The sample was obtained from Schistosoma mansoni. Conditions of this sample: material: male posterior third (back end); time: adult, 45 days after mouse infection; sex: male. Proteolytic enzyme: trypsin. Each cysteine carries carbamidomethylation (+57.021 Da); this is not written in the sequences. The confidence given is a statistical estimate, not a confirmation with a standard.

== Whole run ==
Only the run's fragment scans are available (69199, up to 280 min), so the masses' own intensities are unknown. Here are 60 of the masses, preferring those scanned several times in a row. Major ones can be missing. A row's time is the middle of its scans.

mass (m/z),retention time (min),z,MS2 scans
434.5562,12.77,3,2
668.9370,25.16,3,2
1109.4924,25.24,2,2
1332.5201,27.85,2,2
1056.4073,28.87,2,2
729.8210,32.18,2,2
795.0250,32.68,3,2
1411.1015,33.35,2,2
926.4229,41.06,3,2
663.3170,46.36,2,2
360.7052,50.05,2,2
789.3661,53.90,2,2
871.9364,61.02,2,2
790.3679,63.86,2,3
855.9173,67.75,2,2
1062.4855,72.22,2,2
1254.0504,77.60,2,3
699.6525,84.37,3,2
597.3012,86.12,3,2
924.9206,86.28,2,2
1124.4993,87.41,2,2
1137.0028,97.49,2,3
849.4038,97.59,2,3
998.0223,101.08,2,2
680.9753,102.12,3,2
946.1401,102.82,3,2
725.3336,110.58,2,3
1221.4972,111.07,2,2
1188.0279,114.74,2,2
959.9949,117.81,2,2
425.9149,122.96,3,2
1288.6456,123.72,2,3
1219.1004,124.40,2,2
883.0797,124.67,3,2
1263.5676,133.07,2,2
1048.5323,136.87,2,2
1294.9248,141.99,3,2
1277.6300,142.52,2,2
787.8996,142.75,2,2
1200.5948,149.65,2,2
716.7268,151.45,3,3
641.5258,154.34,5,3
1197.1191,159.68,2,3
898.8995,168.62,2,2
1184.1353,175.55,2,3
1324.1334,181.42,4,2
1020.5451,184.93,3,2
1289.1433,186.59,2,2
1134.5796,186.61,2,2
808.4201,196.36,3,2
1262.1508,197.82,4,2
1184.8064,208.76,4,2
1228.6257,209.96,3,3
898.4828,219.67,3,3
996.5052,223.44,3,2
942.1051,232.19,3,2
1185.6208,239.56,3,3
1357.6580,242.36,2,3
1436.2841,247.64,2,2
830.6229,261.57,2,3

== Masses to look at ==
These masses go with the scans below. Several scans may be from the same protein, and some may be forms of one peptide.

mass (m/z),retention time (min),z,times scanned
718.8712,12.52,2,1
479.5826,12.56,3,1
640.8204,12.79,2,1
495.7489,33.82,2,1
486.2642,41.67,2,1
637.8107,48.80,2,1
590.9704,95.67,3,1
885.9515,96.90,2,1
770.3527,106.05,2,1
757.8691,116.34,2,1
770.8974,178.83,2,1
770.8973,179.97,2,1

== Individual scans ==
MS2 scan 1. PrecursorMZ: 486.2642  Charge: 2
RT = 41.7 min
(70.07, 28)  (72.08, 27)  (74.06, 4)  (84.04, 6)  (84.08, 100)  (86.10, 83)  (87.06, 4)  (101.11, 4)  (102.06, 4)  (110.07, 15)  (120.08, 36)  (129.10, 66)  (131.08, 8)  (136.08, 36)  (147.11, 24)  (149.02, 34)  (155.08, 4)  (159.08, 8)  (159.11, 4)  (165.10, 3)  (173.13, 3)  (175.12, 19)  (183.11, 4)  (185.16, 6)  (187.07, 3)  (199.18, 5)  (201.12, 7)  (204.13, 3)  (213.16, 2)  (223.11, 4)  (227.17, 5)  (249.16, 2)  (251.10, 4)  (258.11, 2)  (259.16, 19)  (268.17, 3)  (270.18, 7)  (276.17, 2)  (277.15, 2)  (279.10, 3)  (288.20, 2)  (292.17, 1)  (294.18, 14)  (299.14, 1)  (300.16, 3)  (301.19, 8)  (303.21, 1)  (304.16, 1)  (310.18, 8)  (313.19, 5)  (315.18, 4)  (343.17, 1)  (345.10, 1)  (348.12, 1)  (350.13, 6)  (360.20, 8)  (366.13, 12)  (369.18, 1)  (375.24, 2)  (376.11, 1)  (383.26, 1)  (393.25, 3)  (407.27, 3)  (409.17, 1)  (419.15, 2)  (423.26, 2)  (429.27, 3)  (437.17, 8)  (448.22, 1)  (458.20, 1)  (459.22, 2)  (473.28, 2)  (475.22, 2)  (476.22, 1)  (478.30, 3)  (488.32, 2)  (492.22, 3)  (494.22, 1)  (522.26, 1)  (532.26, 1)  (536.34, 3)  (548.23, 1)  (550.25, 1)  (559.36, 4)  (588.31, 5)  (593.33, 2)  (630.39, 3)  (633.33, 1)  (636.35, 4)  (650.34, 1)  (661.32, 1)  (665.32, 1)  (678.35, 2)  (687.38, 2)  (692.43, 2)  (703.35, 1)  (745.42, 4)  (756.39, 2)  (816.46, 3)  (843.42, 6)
Marked peaks: 84.08 is imm. K-NH3 | 86.10 is imm. L/I | 101.11 is a_1 | 120.08 is imm. F | 129.10 is y_1-H2O | 136.08 is imm. Y | 147.11 is y_1 | 276.17 is y_2-H2O | 277.15 is y_2-NH3 | 294.18 is y_2 | 300.16 is internal DAL | 348.12 is internal SYD-H2O | 350.13 is internal YDA | 366.13 is internal SYD | 407.27 is y_3 | 437.17 is internal SYDA | 476.22 is b_4-H2O | 478.30 is y_4 | 494.22 is b_4 | 548.23 is b_5-NH3 | 593.33 is y_5 | 661.32 is b_6-NH3 | 678.35 is b_6 | 756.39 is y_6 | 843.42 is y_7
Peptide: KSYDALFK (0.99)

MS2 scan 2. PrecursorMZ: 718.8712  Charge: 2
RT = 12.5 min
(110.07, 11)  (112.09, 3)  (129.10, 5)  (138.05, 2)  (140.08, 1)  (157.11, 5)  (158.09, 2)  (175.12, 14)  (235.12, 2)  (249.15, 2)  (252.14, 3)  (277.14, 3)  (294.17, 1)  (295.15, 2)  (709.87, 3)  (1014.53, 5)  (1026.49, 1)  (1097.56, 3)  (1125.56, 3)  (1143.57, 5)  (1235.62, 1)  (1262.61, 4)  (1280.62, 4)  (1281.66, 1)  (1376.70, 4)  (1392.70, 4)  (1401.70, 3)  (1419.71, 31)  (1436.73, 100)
Marked peaks: 110.07 is imm. H | 112.09 is imm. R-NH3 | 157.11 is y_1-H2O | 158.09 is y_1-NH3 | 175.12 is y_1 | 277.14 is b_2-NH3 | 294.17 is b_2 | 295.15 is y_2-NH3 | 709.87 is parent-H2O++ | 1014.53 is y_9 | 1026.49 is b_9 | 1097.56 is a_10 | 1125.56 is b_10 | 1143.57 is y_10 | 1262.61 is b_11 | 1280.62 is y_11 | 1436.73 is parent
Peptide: RHESSTVTQVHR (0.99)

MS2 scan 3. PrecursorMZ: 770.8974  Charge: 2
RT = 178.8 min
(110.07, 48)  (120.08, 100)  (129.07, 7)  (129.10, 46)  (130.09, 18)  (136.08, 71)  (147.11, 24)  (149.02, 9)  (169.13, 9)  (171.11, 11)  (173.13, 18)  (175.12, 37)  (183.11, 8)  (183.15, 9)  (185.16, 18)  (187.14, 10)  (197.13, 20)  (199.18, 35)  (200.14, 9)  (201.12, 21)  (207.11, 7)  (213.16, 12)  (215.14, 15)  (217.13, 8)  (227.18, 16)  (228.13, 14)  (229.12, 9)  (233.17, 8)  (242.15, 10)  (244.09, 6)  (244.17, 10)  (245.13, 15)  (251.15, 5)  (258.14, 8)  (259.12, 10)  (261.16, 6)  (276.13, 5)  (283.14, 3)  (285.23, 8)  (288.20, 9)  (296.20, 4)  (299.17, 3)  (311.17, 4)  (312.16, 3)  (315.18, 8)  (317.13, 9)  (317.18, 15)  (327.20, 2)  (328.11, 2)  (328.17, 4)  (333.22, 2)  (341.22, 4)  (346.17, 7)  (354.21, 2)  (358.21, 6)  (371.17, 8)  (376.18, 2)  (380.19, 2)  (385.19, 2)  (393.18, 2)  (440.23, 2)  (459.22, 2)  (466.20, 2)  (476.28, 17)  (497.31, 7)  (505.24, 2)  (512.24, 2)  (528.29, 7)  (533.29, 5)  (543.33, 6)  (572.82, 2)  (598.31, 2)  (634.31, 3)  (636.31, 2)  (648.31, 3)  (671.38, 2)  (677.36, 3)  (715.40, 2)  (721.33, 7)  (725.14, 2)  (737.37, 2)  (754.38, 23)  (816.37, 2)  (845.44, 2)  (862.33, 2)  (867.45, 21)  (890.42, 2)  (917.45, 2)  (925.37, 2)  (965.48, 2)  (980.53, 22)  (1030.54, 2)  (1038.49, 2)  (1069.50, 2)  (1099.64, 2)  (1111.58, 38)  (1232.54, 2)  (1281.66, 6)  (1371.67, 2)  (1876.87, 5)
Marked peaks: 129.07 is b_2 | 136.08 is imm. Y | 175.12 is y_1 | 245.13 is y_2-NH3 | 317.13 is b_4 | 346.17 is y_3-NH3 | 358.21 is internal IML | 476.28 is y_4 | 754.38 is y_6 | 867.45 is y_7 | 980.53 is y_8 | 1111.58 is y_9
Peptide: GAMGIMLIYDITSR (0.99)

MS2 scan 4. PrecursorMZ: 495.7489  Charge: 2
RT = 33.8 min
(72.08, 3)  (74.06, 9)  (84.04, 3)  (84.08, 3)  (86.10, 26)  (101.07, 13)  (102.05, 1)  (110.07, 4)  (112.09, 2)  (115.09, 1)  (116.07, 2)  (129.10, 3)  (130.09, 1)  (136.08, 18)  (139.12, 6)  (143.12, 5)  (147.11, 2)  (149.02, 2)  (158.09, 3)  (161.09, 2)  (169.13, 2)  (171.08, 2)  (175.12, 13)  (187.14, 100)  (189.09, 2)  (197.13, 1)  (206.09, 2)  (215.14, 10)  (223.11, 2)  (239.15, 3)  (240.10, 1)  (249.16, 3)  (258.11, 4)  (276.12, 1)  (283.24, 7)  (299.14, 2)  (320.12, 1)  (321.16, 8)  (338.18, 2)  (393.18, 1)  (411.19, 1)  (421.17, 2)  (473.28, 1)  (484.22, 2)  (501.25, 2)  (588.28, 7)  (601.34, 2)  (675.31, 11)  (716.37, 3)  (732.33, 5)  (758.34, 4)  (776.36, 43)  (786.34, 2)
Marked peaks: 74.06 is a_1 | 86.10 is imm. L/I | 112.09 is imm. R-NH3 | 136.08 is imm. Y | 158.09 is y_1-NH3 | 161.09 is internal TS-CO | 171.08 is internal TS-H2O | 175.12 is y_1 | 187.14 is a_2 | 189.09 is internal TS | 197.13 is b_2-H2O | 215.14 is b_2 | 258.11 is internal TSS-H2O | 276.12 is internal TSS | 321.16 is y_2-NH3 | 338.18 is y_2 | 484.22 is y_3-NH3 | 501.25 is y_3 | 588.28 is y_4 | 675.31 is y_5 | 758.34 is y_6-H2O | 776.36 is y_6
Peptide: TITSSYYR (0.99)

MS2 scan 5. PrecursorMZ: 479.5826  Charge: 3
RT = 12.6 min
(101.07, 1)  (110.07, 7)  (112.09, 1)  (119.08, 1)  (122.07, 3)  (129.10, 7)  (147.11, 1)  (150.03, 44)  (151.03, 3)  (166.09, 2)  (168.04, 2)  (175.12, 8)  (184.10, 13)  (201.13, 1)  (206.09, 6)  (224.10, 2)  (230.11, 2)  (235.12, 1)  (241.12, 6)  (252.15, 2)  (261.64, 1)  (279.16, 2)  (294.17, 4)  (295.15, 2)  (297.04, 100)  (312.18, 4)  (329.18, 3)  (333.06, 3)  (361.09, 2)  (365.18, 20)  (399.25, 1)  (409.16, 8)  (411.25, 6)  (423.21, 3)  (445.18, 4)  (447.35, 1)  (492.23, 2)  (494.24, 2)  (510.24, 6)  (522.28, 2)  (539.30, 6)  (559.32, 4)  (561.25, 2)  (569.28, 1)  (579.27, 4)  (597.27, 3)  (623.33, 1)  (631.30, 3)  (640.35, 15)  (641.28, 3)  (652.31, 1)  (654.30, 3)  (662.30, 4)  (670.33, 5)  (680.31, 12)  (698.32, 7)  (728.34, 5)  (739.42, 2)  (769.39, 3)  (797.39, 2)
Marked peaks: 101.07 is imm. Q | 110.07 is imm. H | 112.09 is imm. R-NH3 | 175.12 is y_1 | 261.64 is y_4-NH3++ | 294.17 is b_2 | 295.15 is y_2-NH3 | 312.18 is y_2 | 329.18 is internal VTQ | 411.25 is y_3 | 423.21 is b_3 | 492.23 is b_4-H2O | 510.24 is b_4 | 522.28 is y_4-NH3 | 539.30 is y_4 | 569.28 is a_5 | 579.27 is b_5-H2O | 597.27 is b_5 | 623.33 is y_5-NH3 | 640.35 is y_5 | 670.33 is a_6 | 680.31 is b_6-H2O | 698.32 is b_6 | 739.42 is y_6 | 769.39 is a_7 | 797.39 is b_7
Peptide: RHESSTVTQVHR (0.99)

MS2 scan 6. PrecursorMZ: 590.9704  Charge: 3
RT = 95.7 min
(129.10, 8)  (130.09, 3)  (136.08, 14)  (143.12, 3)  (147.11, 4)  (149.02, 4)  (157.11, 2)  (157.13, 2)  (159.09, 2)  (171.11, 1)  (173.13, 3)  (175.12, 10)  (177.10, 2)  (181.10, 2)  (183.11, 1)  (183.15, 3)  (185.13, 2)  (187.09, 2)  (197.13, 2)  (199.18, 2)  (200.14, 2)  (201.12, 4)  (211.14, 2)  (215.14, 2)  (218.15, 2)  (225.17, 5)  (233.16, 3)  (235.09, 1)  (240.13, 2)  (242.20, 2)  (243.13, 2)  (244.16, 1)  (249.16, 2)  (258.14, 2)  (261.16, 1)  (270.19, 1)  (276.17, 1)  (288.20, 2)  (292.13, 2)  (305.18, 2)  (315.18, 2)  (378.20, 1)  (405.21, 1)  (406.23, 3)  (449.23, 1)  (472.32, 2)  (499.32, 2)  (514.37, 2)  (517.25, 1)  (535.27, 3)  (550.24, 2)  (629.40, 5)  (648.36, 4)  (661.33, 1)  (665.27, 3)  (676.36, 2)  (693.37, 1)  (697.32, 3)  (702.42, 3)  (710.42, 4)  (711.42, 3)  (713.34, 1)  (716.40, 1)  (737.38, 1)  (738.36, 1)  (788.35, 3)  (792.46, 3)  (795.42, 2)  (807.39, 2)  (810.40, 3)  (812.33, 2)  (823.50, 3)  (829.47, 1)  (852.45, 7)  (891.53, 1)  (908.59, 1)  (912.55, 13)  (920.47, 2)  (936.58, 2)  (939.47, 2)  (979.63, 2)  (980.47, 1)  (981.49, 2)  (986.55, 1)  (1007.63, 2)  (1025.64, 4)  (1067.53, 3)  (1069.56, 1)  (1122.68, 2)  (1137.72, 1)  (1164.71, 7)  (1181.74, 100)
Marked peaks: 129.10 is y_1-H2O | 130.09 is y_1-NH3 | 136.08 is imm. Y | 147.11 is y_1 | 200.14 is y_2-H2O | 201.12 is y_2-NH3 | 218.15 is y_2 | 240.13 is b_2-NH3 | 305.18 is y_3 | 406.23 is y_4 | 535.27 is y_5 | 648.36 is y_6 | 788.35 is b_7-H2O | 795.42 is y_7 | 852.45 is y_8
Peptide: QKAEEYGIGFLETSAK (0.99)
Apparently also in the isolation window: RIPITELLAR, 2+, precursor 591.37. Ions: 175.12 is y_1 | 270.19 is b_2 | 472.32 is y_4 | 702.42 is y_6 | 710.42 is b_6 | 823.50 is b_7 | 912.55 is y_8 | 936.58 is b_8 | 1025.64 is y_9

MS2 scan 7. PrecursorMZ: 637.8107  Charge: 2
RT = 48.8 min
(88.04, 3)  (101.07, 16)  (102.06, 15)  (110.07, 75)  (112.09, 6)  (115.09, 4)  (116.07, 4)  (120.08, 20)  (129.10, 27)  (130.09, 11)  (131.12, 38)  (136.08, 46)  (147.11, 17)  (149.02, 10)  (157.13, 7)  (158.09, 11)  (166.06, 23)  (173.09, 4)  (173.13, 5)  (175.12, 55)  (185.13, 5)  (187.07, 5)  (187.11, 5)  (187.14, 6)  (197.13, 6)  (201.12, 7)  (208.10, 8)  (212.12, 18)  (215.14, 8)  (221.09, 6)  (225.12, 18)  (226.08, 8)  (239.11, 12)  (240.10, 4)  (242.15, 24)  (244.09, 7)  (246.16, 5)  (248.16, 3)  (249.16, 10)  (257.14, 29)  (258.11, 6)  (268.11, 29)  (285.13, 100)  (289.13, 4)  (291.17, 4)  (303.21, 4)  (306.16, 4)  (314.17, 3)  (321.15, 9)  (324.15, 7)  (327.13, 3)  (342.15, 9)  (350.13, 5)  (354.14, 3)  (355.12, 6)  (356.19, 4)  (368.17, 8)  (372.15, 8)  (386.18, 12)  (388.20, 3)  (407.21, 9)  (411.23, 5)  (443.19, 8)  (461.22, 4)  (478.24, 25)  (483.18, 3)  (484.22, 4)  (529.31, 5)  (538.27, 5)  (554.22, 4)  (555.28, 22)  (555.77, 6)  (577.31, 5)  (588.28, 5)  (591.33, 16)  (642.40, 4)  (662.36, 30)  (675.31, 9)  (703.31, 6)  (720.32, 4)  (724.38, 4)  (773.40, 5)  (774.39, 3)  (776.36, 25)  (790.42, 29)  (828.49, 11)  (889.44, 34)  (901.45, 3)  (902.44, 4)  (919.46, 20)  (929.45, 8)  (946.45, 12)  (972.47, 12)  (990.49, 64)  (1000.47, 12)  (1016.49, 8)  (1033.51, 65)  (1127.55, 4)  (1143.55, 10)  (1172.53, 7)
Relative to scan 4, the neutral mass is about 284.12 Da heavier. Shared peaks include scan 4's y_1, y_4, y_5 and y_6.
Marked peaks: 110.07 is imm. H | 112.09 is imm. R-NH3 | 120.08 is imm. F | 136.08 is imm. Y | 158.09 is y_1-NH3 | 175.12 is y_1 | 187.14 is internal TI-CO | 197.13 is internal TI-H2O | 215.14 is internal TI | 239.11 is internal HT | 257.14 is a_2 | 285.13 is b_2 | 321.15 is y_2-NH3 | 327.13 is internal YY | 368.17 is b_3-H2O | 386.18 is b_3 | 484.22 is y_3-NH3 | 555.28 is y_9-H2O++ | 555.77 is y_9-NH3++ | 588.28 is y_4 | 675.31 is y_5 | 776.36 is y_6 | 889.44 is y_7 | 972.47 is y_8-H2O | 990.49 is y_8 | 1127.55 is y_9
Peptide: FHTITSSYYR (0.99)

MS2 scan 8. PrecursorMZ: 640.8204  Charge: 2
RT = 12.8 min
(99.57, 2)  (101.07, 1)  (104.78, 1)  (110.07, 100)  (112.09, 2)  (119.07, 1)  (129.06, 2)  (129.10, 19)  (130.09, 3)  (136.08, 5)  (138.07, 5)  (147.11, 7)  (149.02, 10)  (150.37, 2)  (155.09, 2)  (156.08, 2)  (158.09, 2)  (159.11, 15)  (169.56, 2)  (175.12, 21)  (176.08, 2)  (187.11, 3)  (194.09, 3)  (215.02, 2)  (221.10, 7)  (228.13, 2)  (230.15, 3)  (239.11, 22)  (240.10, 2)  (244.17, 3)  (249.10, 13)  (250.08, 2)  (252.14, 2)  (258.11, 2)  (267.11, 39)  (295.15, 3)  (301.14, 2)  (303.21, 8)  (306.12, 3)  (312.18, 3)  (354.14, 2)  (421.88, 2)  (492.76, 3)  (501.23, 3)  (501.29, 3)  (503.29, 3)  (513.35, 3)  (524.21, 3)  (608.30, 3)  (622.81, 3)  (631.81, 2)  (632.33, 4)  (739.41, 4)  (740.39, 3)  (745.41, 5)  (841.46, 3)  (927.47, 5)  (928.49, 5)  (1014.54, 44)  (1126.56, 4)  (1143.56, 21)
Relative to scan 5, this peptide measures about 156.10 Da lighter. Shared peaks include scan 5's y_1, y_2 and y_6. Shifted by that mass: scan 5's b_3 to 267.11 (b_2 here), b_4 to 354.14 (b_3 here).
Marked peaks: 101.07 is imm. Q | 110.07 is imm. H | 112.09 is imm. R-NH3 | 158.09 is y_1-NH3 | 175.12 is y_1 | 239.11 is a_2 | 249.10 is b_2-H2O | 267.11 is b_2 | 295.15 is y_2-NH3 | 312.18 is y_2 | 354.14 is b_3 | 524.21 is b_5-H2O | 631.81 is parent-H2O++ | 739.41 is y_6 | 1014.54 is y_9 | 1126.56 is y_10-NH3 | 1143.56 is y_10
Peptide: HESSTVTQVHR (0.99)

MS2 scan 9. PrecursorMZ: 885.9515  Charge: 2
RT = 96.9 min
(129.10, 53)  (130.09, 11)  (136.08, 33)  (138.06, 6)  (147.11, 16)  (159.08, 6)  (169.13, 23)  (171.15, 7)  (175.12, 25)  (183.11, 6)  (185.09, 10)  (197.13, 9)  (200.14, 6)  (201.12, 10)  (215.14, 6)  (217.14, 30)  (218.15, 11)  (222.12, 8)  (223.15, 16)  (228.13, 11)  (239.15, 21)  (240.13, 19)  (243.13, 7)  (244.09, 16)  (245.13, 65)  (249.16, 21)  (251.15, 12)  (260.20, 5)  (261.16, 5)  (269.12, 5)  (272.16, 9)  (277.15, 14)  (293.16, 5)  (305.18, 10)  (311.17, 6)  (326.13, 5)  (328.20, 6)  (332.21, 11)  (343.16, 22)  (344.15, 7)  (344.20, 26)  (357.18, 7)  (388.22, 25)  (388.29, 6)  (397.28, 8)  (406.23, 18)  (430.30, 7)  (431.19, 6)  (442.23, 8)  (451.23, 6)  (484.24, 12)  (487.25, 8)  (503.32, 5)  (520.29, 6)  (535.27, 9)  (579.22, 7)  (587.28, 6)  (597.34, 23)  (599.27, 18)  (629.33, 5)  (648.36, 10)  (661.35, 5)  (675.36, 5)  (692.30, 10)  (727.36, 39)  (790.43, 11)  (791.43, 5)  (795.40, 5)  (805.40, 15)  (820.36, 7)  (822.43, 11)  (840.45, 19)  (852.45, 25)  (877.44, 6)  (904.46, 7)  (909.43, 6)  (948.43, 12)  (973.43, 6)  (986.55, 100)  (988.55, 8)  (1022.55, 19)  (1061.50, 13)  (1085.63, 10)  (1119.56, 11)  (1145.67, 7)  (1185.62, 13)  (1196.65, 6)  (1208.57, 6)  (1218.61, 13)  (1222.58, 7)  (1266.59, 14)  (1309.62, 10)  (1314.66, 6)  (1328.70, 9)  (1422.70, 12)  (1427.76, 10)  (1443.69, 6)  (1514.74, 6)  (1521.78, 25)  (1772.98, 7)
Same neutral mass as scan 6, in a different charge state. The peaks in common include that scan's y_1, y_2, y_3, y_4, y_5, y_6 and y_8.
Marked peaks: 129.10 is y_1-H2O | 130.09 is y_1-NH3 | 136.08 is imm. Y | 147.11 is y_1 | 200.14 is y_2-H2O | 201.12 is y_2-NH3 | 218.15 is y_2 | 228.13 is internal GIG | 239.15 is b_2-H2O | 240.13 is b_2-NH3 | 305.18 is y_3 | 311.17 is b_3-NH3 | 328.20 is b_3 | 388.22 is y_4-H2O | 406.23 is y_4 | 451.23 is b_8-H2O++ | 535.27 is y_5 | 648.36 is y_6 | 852.45 is y_8 | 877.44 is parent-NH3++ | 1022.55 is y_10 | 1185.62 is y_11 | 1218.61 is b_11-H2O | 1314.66 is y_12 | 1443.69 is y_13 | 1514.74 is y_14
Peptide: QKAEEYGIGFLETSAK (0.99)

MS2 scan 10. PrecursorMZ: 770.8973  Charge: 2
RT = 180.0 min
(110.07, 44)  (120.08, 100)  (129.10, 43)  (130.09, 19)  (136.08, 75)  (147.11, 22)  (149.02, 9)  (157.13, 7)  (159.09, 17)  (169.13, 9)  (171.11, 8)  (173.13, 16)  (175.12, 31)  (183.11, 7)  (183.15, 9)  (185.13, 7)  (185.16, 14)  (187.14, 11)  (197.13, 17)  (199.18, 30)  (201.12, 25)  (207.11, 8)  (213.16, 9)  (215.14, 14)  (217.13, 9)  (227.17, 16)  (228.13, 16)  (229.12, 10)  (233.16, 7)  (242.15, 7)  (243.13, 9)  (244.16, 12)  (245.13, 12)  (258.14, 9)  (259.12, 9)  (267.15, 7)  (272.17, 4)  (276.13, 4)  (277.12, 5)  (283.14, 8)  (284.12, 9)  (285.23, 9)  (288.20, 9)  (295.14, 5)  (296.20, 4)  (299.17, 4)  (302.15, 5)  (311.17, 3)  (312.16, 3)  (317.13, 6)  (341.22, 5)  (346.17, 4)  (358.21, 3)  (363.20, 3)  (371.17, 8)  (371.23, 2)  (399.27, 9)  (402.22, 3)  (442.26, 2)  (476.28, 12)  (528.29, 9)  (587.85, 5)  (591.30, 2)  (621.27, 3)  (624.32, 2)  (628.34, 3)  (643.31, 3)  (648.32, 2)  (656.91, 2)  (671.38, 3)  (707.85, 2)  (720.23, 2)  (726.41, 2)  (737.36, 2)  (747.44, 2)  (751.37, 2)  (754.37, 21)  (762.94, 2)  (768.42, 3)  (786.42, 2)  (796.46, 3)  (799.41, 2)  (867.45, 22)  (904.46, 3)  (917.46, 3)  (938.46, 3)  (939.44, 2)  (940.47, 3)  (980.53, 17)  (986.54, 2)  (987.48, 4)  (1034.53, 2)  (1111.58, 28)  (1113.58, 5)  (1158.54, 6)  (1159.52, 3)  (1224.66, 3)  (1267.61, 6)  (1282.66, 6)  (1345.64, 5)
Same precursor as scan 3. Recurring here: scan 3's b_4, y_1, y_4, y_6, y_7, y_8 and y_9.
Marked peaks: 136.08 is imm. Y | 175.12 is y_1 | 245.13 is y_2-NH3 | 302.15 is internal MGI | 317.13 is b_4 | 346.17 is y_3-NH3 | 358.21 is internal IML | 363.20 is y_3 | 476.28 is y_4 | 591.30 is y_5 | 754.37 is y_6 | 867.45 is y_7 | 980.53 is y_8 | 1111.58 is y_9 | 1224.66 is y_10
Peptide: GAMGIMLIYDITSR (0.99)

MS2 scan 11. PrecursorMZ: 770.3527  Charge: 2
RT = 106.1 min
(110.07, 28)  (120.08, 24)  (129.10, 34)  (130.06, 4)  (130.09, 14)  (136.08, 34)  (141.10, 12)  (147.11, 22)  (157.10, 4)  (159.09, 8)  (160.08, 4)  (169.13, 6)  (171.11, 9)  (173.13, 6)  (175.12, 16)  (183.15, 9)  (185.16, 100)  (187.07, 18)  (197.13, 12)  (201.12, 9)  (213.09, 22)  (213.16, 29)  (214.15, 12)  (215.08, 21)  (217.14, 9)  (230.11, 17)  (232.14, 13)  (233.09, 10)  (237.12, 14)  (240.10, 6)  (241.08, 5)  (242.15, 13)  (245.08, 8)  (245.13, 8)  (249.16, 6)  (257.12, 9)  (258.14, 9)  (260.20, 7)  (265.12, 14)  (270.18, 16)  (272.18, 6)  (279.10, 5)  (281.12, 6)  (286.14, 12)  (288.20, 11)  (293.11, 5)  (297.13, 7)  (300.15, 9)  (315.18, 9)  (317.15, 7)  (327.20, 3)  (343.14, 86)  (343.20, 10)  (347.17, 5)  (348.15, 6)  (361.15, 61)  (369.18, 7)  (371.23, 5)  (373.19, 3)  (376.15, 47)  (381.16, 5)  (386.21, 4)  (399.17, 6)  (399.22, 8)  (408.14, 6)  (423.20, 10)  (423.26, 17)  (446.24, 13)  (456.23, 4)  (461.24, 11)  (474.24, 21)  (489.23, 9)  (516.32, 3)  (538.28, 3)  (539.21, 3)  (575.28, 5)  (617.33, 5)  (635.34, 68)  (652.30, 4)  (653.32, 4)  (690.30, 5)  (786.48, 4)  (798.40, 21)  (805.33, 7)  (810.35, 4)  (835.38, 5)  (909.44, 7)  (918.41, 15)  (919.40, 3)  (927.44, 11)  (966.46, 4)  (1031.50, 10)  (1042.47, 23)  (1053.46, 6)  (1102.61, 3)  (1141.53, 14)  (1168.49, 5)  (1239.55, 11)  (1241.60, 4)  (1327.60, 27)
Marked peaks: 120.08 is imm. F | 159.09 is imm. W | 175.12 is y_1 | 213.09 is b_2-NH3 | 230.11 is b_2 | 690.30 is y_5-NH3 | 835.38 is y_6
Peptide: QTFDNVQTWMNR (0.50)

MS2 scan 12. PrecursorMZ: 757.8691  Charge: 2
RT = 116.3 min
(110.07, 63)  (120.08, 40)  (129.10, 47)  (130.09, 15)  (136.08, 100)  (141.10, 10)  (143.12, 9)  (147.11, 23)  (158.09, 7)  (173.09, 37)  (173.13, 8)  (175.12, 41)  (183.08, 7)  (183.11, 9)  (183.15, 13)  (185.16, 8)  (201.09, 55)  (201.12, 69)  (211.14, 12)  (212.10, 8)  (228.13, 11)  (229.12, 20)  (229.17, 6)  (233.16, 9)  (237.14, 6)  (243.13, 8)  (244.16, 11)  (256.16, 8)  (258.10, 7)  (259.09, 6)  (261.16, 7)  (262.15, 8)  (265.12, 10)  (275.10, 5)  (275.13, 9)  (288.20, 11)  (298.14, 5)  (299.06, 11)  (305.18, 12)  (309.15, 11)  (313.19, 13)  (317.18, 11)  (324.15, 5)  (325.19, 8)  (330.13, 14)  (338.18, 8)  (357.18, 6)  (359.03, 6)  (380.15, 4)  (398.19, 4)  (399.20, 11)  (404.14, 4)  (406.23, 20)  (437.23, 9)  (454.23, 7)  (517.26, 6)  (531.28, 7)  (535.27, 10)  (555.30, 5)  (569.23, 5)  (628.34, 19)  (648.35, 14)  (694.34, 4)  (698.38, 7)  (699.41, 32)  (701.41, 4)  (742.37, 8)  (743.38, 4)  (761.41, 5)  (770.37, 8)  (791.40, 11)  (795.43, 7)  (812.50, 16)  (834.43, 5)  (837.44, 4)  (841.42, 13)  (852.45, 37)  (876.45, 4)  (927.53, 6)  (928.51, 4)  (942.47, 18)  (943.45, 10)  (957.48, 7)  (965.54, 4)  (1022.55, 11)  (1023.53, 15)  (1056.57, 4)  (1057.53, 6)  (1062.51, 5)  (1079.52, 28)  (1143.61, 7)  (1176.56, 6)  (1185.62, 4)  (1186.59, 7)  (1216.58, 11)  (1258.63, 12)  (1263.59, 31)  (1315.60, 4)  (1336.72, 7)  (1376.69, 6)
Relative to scan 9, the neutral mass is about 256.16 Da lighter. Recurring here: scan 9's y_1, y_3, y_4, y_5, y_6, y_8, y_10 and y_11.
Marked peaks: 120.08 is imm. F | 129.10 is y_1-H2O | 130.09 is y_1-NH3 | 136.08 is imm. Y | 147.11 is y_1 | 173.09 is a_2 | 183.08 is b_2-H2O | 201.09 is b_2 | 201.12 is y_2-NH3 | 228.13 is internal GIG | 305.18 is y_3 | 330.13 is b_3 | 406.23 is y_4 | 517.26 is y_5-H2O | 535.27 is y_5 | 648.35 is y_6 | 795.43 is y_7 | 834.43 is y_8-H2O | 852.45 is y_8 | 1022.55 is y_10 | 1185.62 is y_11
Peptide: AEEYGIGFLETSAK (0.99)

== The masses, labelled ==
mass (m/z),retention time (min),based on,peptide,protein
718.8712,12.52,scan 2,RHESSTVTQVHR,Ras-related protein Rab-13 (Q26554)
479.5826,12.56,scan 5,RHESSTVTQVHR,Ras-related protein Rab-13 (Q26554)
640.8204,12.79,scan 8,HESSTVTQVHR,Ras-related protein Rab-13 (Q26554)
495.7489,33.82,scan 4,TITSSYYR,Ras-related protein Rab-13 (Q26554)
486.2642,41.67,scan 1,KSYDALFK,Ras-related protein Rab-13 (Q26554)
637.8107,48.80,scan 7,FHTITSSYYR,Ras-related protein Rab-13 (Q26554)
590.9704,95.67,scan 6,QKAEEYGIGFLETSAK,Ras-related protein Rab-13 (Q26554)
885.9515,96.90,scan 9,QKAEEYGIGFLETSAK,Ras-related protein Rab-13 (Q26554)
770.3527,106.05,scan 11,QTFDNVQTWMNR (uncertain),"Ras-related protein Rab-13 (Q26554), if the peptide is right"
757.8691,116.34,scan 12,AEEYGIGFLETSAK,Ras-related protein Rab-13 (Q26554)
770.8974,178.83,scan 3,GAMGIMLIYDITSR,Ras-related protein Rab-13 (Q26554)
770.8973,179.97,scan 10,GAMGIMLIYDITSR,Ras-related protein Rab-13 (Q26554)

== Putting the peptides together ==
- Scans 1, 2, 3, 4, 5, 6, 7, 8, 9, 10 and 12: 8 peptides of Ras-related protein Rab-13 (Q26554). These scans cover residues 4-11, 71-94, 139-154 and 178-189 of its 205 residues. Scan 11 may belong here too.